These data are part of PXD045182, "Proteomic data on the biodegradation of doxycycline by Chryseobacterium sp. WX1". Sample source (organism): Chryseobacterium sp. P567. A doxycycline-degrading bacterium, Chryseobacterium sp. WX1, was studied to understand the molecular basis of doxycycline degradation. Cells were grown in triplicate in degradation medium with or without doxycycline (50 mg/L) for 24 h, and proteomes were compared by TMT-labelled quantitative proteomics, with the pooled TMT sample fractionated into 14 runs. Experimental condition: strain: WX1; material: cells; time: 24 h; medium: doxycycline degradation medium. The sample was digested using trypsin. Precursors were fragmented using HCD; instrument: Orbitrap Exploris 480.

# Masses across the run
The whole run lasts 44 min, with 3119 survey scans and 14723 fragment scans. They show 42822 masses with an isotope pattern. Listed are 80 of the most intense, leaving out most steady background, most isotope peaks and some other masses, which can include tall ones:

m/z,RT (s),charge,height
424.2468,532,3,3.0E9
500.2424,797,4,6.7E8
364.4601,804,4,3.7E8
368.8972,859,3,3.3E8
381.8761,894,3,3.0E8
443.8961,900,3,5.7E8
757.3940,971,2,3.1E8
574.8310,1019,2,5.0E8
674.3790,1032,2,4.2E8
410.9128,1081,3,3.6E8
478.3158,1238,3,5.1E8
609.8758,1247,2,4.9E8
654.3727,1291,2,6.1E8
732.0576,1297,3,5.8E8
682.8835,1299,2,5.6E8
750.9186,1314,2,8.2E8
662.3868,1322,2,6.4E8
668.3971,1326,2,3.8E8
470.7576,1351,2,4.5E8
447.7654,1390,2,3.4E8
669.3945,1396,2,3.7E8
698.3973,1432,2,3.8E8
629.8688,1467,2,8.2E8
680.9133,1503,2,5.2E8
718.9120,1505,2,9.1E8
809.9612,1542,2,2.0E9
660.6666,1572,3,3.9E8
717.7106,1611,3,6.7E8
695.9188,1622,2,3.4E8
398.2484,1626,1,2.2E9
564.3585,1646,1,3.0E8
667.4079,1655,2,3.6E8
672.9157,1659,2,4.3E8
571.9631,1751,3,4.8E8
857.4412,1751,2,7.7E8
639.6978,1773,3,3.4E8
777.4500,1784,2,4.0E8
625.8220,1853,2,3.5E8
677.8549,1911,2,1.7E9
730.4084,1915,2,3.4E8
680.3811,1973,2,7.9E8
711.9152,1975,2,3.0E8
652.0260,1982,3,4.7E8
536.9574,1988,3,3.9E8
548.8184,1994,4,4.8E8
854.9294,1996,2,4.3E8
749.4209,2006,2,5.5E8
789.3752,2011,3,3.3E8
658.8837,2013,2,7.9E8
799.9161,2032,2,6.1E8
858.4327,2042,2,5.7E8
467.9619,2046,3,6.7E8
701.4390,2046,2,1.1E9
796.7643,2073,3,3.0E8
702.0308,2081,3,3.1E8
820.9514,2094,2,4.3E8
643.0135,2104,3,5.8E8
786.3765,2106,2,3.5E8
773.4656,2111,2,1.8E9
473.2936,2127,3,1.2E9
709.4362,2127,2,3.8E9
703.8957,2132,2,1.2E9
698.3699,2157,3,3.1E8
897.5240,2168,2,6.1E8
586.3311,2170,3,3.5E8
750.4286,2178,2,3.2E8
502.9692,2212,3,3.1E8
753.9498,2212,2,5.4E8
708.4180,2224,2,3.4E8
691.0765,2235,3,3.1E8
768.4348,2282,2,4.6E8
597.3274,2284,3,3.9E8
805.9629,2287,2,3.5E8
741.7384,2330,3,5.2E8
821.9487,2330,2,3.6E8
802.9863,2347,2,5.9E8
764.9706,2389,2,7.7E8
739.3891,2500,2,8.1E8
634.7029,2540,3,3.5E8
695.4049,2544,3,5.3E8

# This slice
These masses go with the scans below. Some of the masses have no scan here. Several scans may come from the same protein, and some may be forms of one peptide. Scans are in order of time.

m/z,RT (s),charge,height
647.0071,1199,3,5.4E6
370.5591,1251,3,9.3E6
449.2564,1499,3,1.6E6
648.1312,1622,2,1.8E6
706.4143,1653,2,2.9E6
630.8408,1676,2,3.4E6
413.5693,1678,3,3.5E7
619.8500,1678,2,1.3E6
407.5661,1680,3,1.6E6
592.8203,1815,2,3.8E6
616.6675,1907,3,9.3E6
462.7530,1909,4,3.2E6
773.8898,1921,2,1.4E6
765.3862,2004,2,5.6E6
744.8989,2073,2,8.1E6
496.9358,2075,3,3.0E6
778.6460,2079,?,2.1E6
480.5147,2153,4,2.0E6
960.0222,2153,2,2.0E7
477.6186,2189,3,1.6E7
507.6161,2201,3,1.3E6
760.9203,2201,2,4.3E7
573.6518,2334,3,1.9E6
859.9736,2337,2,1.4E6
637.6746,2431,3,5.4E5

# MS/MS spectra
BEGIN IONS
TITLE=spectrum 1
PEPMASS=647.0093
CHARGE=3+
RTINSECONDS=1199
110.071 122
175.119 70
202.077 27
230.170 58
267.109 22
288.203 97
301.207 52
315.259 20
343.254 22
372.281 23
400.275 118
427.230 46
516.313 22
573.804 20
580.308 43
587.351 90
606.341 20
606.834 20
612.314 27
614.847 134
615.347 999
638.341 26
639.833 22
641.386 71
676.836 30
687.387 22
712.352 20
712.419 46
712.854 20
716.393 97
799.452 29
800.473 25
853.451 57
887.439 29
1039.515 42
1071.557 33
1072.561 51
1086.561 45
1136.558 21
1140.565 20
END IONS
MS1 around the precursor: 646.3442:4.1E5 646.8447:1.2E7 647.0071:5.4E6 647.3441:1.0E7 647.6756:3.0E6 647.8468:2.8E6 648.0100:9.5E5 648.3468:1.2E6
Peaks accounted for:
ion	m/z
imm H	110.071
b2	400.275
y2	288.203
y6	716.393
y5	587.351
b5	641.386
y1	175.119
tag ion	230.170
y7	853.451
b1	301.207
b6	712.419
y7 2+	427.230
b10	1086.561
y9	1039.515
b12 2+	676.836
b7	799.452
b11 2+	612.314
a2	372.281
internal-EH	267.109
y4	516.313
b13 2+ isotope	712.854
b13 2+	712.352
y10	1140.565
Match: (+229.16)-AVPSGASTGEHEAVELR [99%]
Source protein: Enolase (eno, A0A411DND6, Chryseobacterium indologenes)

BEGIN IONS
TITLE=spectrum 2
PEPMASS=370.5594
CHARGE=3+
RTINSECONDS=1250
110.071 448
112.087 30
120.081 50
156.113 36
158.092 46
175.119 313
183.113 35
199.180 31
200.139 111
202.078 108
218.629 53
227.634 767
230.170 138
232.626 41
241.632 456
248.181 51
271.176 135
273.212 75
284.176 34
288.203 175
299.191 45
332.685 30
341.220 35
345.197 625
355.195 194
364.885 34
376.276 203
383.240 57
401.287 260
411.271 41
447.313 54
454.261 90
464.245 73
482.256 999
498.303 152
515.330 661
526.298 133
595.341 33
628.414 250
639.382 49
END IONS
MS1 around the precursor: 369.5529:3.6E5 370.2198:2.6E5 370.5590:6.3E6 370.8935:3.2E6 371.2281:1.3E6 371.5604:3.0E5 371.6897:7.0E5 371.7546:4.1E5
Peaks accounted for:
ion	m/z
b2	482.256
y4	515.330
b1	345.197
b2 2+	241.632
imm H	110.071
y1	175.119
y3	401.287
y5	628.414
b4 2+	355.195
y2	288.203
y4-NH3	498.303
tag ion	230.170
y2-NH3	271.176
a2	454.261
b2-H2O	464.245
y6 2+	383.240
y1-NH3	158.092
b2-H2O 2+	232.626
internal-LNI	341.220
p-NH3 3+	364.885
b3	595.341
imm R-NH3	112.087
Match: (+229.16)-N(+0.98)HLNIIR [99%]
Source protein: a variant or close relative of Acyl-CoA reductase (EU348_21285, A0A411DTC6, Chryseobacterium indologenes)

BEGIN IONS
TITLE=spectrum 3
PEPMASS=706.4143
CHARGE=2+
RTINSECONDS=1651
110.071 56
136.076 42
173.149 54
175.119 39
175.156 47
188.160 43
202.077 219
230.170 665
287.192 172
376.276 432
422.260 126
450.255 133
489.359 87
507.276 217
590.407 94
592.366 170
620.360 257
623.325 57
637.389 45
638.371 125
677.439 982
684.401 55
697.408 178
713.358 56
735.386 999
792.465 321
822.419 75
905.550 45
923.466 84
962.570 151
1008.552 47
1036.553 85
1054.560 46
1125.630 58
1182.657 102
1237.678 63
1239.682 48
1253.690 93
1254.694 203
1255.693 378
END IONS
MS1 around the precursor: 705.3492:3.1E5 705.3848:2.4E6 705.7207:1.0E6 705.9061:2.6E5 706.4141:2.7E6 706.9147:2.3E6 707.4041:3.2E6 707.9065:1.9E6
Peaks accounted for:
ion	m/z
b5	735.386
y4	677.439
tag ion	230.170
y1	376.276
y5	792.465
b4	620.360
b3	507.276
p-H2O 2+	697.408
b1	287.192
a4	592.366
y7	962.570
b2	450.255
a2	422.260
y3	590.407
y2	489.359
b8	1036.553
b7	923.466
b6	822.419
y8	1125.630
a8	1008.552
y6	905.550
imm Y	136.076
Match: (+229.16)-GYGLN(+0.98)STIK(+229.16) [99%]
Source protein: Thiamine phosphate synthase (EU348_13195, A0A411DP03, Chryseobacterium indologenes)

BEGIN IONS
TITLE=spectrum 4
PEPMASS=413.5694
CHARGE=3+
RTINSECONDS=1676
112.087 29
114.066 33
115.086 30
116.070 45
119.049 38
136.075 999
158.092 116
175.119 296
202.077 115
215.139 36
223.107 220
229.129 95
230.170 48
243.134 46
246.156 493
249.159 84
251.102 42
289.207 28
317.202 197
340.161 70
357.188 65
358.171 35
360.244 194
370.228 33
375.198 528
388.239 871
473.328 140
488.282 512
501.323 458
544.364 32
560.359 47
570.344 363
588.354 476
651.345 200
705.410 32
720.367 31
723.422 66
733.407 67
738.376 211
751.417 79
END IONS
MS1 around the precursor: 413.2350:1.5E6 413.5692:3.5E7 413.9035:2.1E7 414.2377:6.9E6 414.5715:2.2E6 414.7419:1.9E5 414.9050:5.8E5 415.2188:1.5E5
Peaks accounted for:
ion	m/z
imm Y	136.075
b2	388.239
y3	375.198
y4	488.282
y2	246.156
b4	588.354
b3	501.323
b4-H2O	570.344
y1	175.119
internal-SY-CO	223.107
y6	738.376
y5	651.345
b1	317.202
a2	360.244
a3	473.328
y1-NH3	158.092
y2-NH3	229.129
b5	751.417
b5-H2O	733.407
a5	723.422
y3-H2O	357.188
tag ion	230.170
a4	560.359
internal-IE	243.134
internal-SY	251.102
internal-IE-CO	215.139
y3-NH3	358.171
b2-H2O	370.228
y6-H2O	720.367
imm R-NH3	112.087
a1	289.207
Match: (+229.16)-SAISYIEAR [99%]
Source protein: Enolase (eno, A0A411DND6, Chryseobacterium indologenes)

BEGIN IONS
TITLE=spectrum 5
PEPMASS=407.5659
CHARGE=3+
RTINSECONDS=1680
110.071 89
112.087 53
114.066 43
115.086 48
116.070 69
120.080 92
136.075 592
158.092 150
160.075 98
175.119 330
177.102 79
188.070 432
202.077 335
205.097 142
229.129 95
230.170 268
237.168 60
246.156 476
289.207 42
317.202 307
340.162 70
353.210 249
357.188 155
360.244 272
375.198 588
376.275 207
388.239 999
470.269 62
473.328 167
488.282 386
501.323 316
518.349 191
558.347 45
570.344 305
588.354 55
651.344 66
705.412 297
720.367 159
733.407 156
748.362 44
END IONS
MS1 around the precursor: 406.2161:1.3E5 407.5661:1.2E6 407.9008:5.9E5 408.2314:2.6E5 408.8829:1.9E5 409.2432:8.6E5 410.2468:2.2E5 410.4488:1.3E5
Compared with scan 4, this peptide measures about 18.01 Da lighter. Shared peaks include scan 4's b1, b2, b3, y1, y2, y3, y4 and y5. Moved by the same mass: scan 4's b4 to 570.344, b5 to 733.407, y6 to 720.367.
Peaks accounted for:
ion	m/z
b2	388.239
imm Y	136.075
y3	375.198
y2	246.156
y4	488.282
y1	175.119
b3	501.323
b1	317.202
b4	570.344
a5	705.412
a2	360.244
tag ion	230.170
a3	473.328
y6	720.367
b5	733.407
y3-H2O	357.188
y1-NH3	158.092
y2-NH3	229.129
y5	651.344
y4-H2O	470.269
imm R-NH3	112.087
a1	289.207
Match: (+229.16)-SAIS(-18.01)YIEAR [85%]
Source protein: Enolase (eno, A0A411DND6, Chryseobacterium indologenes)

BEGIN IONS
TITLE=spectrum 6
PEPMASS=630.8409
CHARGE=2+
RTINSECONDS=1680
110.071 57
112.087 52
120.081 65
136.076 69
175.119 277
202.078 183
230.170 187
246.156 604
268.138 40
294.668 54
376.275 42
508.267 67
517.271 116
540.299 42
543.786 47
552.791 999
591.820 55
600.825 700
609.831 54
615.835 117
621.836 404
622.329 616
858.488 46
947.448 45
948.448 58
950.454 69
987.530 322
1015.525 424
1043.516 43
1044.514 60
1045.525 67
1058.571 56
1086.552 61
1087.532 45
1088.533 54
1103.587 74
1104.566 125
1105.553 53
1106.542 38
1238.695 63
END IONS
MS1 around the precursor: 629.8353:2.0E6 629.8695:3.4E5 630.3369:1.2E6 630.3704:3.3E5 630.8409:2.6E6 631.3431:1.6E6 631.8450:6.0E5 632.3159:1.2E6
Peaks accounted for: -
Match: unassigned

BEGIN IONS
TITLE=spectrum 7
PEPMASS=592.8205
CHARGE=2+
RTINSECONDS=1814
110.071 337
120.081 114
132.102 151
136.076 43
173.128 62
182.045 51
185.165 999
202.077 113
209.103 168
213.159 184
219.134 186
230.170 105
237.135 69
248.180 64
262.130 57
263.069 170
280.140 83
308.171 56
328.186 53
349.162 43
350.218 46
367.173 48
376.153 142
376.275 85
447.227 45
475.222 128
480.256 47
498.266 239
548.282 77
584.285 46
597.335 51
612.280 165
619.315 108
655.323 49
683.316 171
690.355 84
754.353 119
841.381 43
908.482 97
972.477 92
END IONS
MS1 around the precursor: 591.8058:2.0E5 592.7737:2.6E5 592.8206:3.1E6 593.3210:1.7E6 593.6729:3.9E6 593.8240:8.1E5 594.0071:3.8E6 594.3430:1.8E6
Peaks accounted for:
ion	m/z
a2	185.165
imm H	110.071
y5	498.266
y2	219.134
b2	213.159
internal-DM(+15.99)	263.069
internal-HA	209.103
y1	132.102
internal-DM(+15.99)L	376.153
b4	475.222
y9-CH4SO	908.482
y9	972.477
internal-HAA	280.140
internal-VH	237.135
internal-VHA	308.171
b3	328.186
y6	597.335
internal-HAAS	367.173
y5-H2O	480.256
internal-LVH	350.218
a4	447.227
Match: LVDM(+15.99)LVHAASL [99%]
Source protein: Glyceraldehyde-3-phosphate dehydrogenase (gap, A0A411DKE2, Chryseobacterium indologenes)

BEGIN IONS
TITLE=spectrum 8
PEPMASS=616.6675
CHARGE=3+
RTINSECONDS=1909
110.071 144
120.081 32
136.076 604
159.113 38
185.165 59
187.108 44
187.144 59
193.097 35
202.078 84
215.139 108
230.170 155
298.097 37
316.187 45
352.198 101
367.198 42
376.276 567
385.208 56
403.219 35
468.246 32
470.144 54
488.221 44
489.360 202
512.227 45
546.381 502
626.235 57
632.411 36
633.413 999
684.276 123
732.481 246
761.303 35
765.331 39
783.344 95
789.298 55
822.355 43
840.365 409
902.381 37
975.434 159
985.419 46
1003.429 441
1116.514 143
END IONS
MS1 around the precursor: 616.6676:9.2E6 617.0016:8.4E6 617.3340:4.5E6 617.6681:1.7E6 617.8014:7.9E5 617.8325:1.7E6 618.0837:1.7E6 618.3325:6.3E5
Peaks accounted for:
ion	m/z
y4	633.413
imm Y	136.076
y1	376.276
y3	546.381
b9	1003.429
b8	840.365
y5	732.481
y2	489.360
a9	975.434
tag ion	230.170
imm H	110.071
b10	1116.514
b6	684.276
b2	215.139
b3	352.198
b7	783.344
a2	187.144
internal-HC(+57.02)GD	470.144
b9-H2O	985.419
b4	512.227
internal-VS	187.108
b8-H2O	822.355
b7-H2O	765.331
internal-VS-CO	159.113
internal-HC(+57.02)	298.097
Match: TIHC(+57.02)GDVGYLVSGIK(+229.16) [99%]
Source protein: Elongation factor 4 (lepA, A0A411DS79, Chryseobacterium indologenes)

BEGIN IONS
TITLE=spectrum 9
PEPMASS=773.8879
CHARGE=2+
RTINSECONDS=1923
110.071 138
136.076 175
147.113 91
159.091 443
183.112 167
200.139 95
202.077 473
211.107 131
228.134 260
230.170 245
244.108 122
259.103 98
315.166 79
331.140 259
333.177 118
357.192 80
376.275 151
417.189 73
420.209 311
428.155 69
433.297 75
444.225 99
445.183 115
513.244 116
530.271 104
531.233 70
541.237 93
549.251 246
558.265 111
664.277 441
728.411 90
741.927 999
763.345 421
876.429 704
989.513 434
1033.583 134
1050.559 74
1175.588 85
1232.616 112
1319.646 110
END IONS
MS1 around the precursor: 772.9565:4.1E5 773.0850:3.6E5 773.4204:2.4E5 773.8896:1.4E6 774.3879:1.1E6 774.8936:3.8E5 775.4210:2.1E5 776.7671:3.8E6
Peaks accounted for: -
Match: unknown

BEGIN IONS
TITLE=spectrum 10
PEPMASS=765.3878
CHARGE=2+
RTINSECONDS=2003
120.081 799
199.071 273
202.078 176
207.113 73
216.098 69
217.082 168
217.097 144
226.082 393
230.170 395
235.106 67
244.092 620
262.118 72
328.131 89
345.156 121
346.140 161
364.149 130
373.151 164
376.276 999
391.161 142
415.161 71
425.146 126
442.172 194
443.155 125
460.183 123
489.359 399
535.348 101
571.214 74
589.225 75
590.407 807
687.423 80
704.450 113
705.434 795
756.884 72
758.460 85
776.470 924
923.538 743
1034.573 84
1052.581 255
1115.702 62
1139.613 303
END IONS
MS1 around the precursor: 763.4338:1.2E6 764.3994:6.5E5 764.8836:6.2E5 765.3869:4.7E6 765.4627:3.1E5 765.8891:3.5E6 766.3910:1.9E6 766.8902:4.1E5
Peaks accounted for:
ion	m/z
y1	376.276
y5	776.470
y3	590.407
imm F	120.081
y4	705.434
y6	923.538
b2	244.092
y2	489.359
tag ion	230.170
b2-H2O	226.082
y8	1139.613
internal-SE-H2O	199.071
y7	1052.581
internal-SE	217.082
b3-H2O	373.151
internal-FSE-H2O	346.140
internal-FS-H2O	217.097
b3	391.161
internal-FSE	364.149
b4-H2O	460.183
y5-H2O	758.460
y7-H2O	1034.573
y4-H2O	687.423
b5-H2O	589.225
internal-FS-CO	207.113
internal-NF	262.118
a2	216.098
internal-FS	235.106
Match: ENFSEFADTIK(+229.16) [99%]
Source protein: TetR/AcrR family transcriptional regulator (EG352_14060, A0A1Z3W6F7, Chryseobacterium indologenes)

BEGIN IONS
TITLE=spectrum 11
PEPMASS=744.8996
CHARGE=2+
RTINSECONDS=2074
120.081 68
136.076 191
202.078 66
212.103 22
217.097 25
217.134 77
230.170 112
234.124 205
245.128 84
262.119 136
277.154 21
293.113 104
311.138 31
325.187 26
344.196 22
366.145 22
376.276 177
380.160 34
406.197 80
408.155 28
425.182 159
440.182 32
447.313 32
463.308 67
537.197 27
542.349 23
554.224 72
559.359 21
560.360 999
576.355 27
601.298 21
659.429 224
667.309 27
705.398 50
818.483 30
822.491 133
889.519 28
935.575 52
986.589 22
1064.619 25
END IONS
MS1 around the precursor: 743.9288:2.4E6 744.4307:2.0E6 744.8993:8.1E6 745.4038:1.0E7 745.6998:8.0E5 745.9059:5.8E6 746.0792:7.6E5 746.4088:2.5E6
Peaks accounted for:
ion	m/z
y3	560.360
y4	659.429
a2	234.124
imm Y	136.076
y1	376.276
b3	425.182
b2	262.119
y5	822.491
tag ion	230.170
internal-YE	293.113
internal-YEL	406.197
b4	554.224
imm F	120.081
y2	463.308
y6	935.575
internal-FYE	440.182
internal-FY	311.138
b3-NH3	408.155
b5	667.309
b4-NH3	537.197
y7	1064.619
y3-H2O	542.349
internal-LY	277.154
Match: NFYELYVPSK(+229.16) [99%]
Source protein: TetR/AcrR family transcriptional regulator (EG352_14060, A0A1Z3W6F7, Chryseobacterium indologenes)

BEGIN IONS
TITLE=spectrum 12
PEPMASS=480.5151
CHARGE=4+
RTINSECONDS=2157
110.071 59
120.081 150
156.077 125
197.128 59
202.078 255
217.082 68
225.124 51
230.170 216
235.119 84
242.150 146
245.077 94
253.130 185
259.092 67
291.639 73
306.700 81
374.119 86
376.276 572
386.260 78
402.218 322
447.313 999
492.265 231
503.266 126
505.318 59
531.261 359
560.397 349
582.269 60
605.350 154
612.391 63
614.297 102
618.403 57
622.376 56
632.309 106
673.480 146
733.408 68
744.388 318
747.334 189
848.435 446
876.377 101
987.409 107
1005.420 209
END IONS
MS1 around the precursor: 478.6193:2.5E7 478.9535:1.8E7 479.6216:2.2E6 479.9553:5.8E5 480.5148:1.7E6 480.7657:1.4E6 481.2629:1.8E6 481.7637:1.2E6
Peaks accounted for:
ion	m/z
y2	447.313
y1	376.276
b3	531.261
y3	560.397
b2	402.218
tag ion	230.170
b7	1005.420
b5	747.334
internal-LQ	242.150
y4	673.480
a3	503.266
b7-H2O	987.409
b4	632.309
b4-H2O	614.297
b6	876.377
internal-DE	245.077
internal-DEE	374.119
internal-TD	217.082
internal-EE	259.092
Match: (+229.16)-GDETDEELQLLAK(+229.16) [99%]
Source protein: Acyl-CoA reductase (EU348_21285, A0A411DTC6, Chryseobacterium indologenes) (or a close relative)

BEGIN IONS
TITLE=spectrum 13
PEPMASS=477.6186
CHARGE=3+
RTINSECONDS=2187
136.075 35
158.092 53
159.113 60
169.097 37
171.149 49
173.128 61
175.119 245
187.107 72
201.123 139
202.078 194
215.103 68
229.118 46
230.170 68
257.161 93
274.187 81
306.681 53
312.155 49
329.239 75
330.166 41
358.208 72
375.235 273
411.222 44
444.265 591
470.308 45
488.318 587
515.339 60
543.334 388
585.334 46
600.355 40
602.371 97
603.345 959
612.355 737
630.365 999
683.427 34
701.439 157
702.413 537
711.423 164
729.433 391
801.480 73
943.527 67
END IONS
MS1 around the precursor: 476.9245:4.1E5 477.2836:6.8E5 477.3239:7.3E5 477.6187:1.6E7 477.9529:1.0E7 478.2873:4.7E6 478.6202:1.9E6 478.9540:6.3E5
Peaks accounted for:
ion	m/z
b4	630.365
y5	603.345
b4-H2O	612.355
b2	444.265
y4	488.318
y6	702.413
b5	729.433
b3	543.334
y3	375.235
y1	175.119
b5-H2O	711.423
a5	701.439
internal-TV	201.123
a4	602.371
y2-NH3	257.161
y2	274.187
b1	329.239
y7	801.480
y3-NH3	358.208
internal-VS	187.107
internal-DV	215.103
tag ion	230.170
b7	943.527
internal-TV-CO	173.128
internal-VS-CO	159.113
a3	515.339
y1-NH3	158.092
internal-DLT-H2O	312.155
y5-H2O	585.334
internal-DL	229.118
y4-H2O	470.308
internal-DLT	330.166
internal-VS-H2O	169.097
Match: (+229.16)-VDVSVVDLTVR [99%]
Source protein: Glyceraldehyde-3-phosphate dehydrogenase (gap, A0A411DKE2, Chryseobacterium indologenes)

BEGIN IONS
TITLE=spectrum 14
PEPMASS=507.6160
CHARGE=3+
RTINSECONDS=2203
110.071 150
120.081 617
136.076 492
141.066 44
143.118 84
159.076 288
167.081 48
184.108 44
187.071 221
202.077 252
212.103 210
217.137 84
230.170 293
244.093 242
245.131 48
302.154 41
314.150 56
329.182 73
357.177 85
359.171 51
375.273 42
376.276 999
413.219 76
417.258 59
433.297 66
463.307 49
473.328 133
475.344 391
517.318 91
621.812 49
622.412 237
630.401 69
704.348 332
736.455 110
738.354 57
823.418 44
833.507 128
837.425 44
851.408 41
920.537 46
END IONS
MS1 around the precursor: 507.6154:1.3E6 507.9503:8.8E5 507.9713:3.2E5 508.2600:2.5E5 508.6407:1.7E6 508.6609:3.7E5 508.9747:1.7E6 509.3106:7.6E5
Peaks accounted for:
ion	m/z
y1	376.276
imm F	120.081
y2	475.344
tag ion	230.170
a2	159.076
b3	244.093
y3	622.412
b2	187.071
internal-PN	212.103
y5	833.507
y4	736.455
y7 2+	517.318
b4	357.177
internal-IM-CO	217.137
a4	329.182
y5 2+	417.258
internal-PNF	359.171
internal-IM	245.131
y6	920.537
internal-PN-CO	184.108
internal-GIM	302.154
Match: DAGIMLSPNFVK(+229.16) [99%]
Source protein: Glyceraldehyde-3-phosphate dehydrogenase (gap, A0A411DKE2, Chryseobacterium indologenes)

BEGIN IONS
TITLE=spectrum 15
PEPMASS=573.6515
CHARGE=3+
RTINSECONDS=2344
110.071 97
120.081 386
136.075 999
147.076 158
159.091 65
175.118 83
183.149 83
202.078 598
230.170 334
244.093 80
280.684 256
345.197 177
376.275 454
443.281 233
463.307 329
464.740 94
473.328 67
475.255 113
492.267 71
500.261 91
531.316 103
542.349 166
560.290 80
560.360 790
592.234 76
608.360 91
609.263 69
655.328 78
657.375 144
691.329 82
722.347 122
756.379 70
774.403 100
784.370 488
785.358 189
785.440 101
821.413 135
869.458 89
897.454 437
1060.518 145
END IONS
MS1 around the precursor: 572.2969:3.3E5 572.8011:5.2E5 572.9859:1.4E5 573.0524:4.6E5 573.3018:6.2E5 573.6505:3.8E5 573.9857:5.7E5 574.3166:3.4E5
Relative to scan 11, this peptide measures about 230.15 Da heavier. The peaks in common include scan 11's y1, y2 and y3. Shifted by that mass: that scan's b2 to 492.267, b3 to 655.328, b4 to 784.370, b5 to 897.454.
Peaks accounted for:
ion	m/z
imm Y	136.075
y3	560.360
b4	784.370
y1	376.275
b5	897.454
imm F	120.081
tag ion	230.170
y2	463.307
y3 2+	280.684
b1	345.197
y3-H2O	542.349
b6	1060.518
a5	869.458
b3	655.328
b2	492.267
a4	756.379
Match: (+229.16)-N(+0.98)FYELYVPSK(+229.16) [99%]
Source protein: TetR/AcrR family transcriptional regulator (EG352_14060, A0A1Z3W6F7, Chryseobacterium indologenes)

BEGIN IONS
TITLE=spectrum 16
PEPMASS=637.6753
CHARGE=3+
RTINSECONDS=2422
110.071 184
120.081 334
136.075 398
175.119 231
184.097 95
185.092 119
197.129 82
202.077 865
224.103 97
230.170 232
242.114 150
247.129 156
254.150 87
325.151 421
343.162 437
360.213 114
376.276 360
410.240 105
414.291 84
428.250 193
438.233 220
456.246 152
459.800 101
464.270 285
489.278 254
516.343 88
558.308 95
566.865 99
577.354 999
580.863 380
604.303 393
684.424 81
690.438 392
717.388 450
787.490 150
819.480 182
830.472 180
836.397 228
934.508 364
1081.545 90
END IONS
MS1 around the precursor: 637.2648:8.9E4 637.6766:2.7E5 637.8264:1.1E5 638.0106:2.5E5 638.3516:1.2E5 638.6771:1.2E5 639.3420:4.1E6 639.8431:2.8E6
Peaks accounted for:
ion	m/z
b3	577.354
y6	717.388
imm Y	136.075
y5	604.303
b4	690.438
b6	934.508
b2	464.270
y4	489.278
tag ion	230.170
y1	175.119
b5	819.480
y7	830.472
b7	1081.545
Match: (+229.16)-YAILEDM(+15.99)LLDQSVR [99%]
Source protein: GNAT family N-acetyltransferase (EU348_11220, A0A411DN58, Chryseobacterium indologenes)

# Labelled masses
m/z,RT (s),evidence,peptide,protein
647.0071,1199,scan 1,(+229.16)-AVPSGASTGEHEAVELR,eno
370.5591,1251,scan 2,(+229.16)-N(+0.98)HLNIIR,a variant or close relative of Acyl-CoA reductase (A0A411DTC6)
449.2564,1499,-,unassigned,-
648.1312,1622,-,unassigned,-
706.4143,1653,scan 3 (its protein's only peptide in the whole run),(+229.16)-GYGLN(+0.98)STIK(+229.16),Thiamine phosphate synthase (A0A411DP03) (rests on one peptide)
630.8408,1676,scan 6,unassigned,-
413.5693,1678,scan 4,(+229.16)-SAISYIEAR,eno
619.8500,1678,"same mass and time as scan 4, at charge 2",(+229.16)-SAISYIEAR,eno
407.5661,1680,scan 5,(+229.16)-SAIS(-18.01)YIEAR,eno
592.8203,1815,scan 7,LVDM(+15.99)LVHAASL,gap
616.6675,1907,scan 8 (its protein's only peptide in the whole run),TIHC(+57.02)GDVGYLVSGIK(+229.16),lepA (rests on one peptide)
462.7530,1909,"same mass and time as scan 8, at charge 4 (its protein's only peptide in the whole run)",TIHC(+57.02)GDVGYLVSGIK(+229.16),lepA (rests on one peptide)
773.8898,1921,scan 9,unassigned,-
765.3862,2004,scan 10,ENFSEFADTIK(+229.16),TetR/AcrR family transcriptional regulator (A0A1Z3W6F7)
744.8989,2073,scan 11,NFYELYVPSK(+229.16),TetR/AcrR family transcriptional regulator (A0A1Z3W6F7)
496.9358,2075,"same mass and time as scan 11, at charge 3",NFYELYVPSK(+229.16),TetR/AcrR family transcriptional regulator (A0A1Z3W6F7)
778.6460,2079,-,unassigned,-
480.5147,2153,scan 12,(+229.16)-GDETDEELQLLAK(+229.16),Acyl-CoA reductase (A0A411DTC6) (or a close relative)
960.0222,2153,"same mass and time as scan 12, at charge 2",(+229.16)-GDETDEELQLLAK(+229.16),Acyl-CoA reductase (A0A411DTC6) (or a close relative)
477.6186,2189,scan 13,(+229.16)-VDVSVVDLTVR,gap
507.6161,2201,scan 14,DAGIMLSPNFVK(+229.16),gap
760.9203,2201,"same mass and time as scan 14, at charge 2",DAGIMLSPNFVK(+229.16),gap
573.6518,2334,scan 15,(+229.16)-N(+0.98)FYELYVPSK(+229.16),TetR/AcrR family transcriptional regulator (A0A1Z3W6F7)
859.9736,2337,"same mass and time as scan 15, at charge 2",(+229.16)-N(+0.98)FYELYVPSK(+229.16),TetR/AcrR family transcriptional regulator (A0A1Z3W6F7)
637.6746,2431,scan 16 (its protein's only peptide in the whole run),(+229.16)-YAILEDM(+15.99)LLDQSVR,GNAT family N-acetyltransferase (A0A411DN58) (rests on one peptide)

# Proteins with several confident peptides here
- Scans 1, 4 and 5: 2 peptides of Enolase (eno, A0A411DND6, Chryseobacterium indologenes). These scans cover residues 2-10 and 36-52 of its 430 residues.
- Scans 2 and 12: 2 peptides of Acyl-CoA reductase (EU348_21285, A0A411DTC6, Chryseobacterium indologenes) or of its close relatives.
- Scans 7, 13 and 14: 3 peptides of Glyceraldehyde-3-phosphate dehydrogenase (gap, A0A411DKE2, Chryseobacterium indologenes). These scans cover residues 238-248, 298-309 and 324-334 of its 334 residues.
- Scans 10, 11 and 15: 2 peptides of TetR/AcrR family transcriptional regulator (EG352_14060, A0A1Z3W6F7, Chryseobacterium indologenes). These scans cover residues 68-78 and 170-179 of its 209 residues.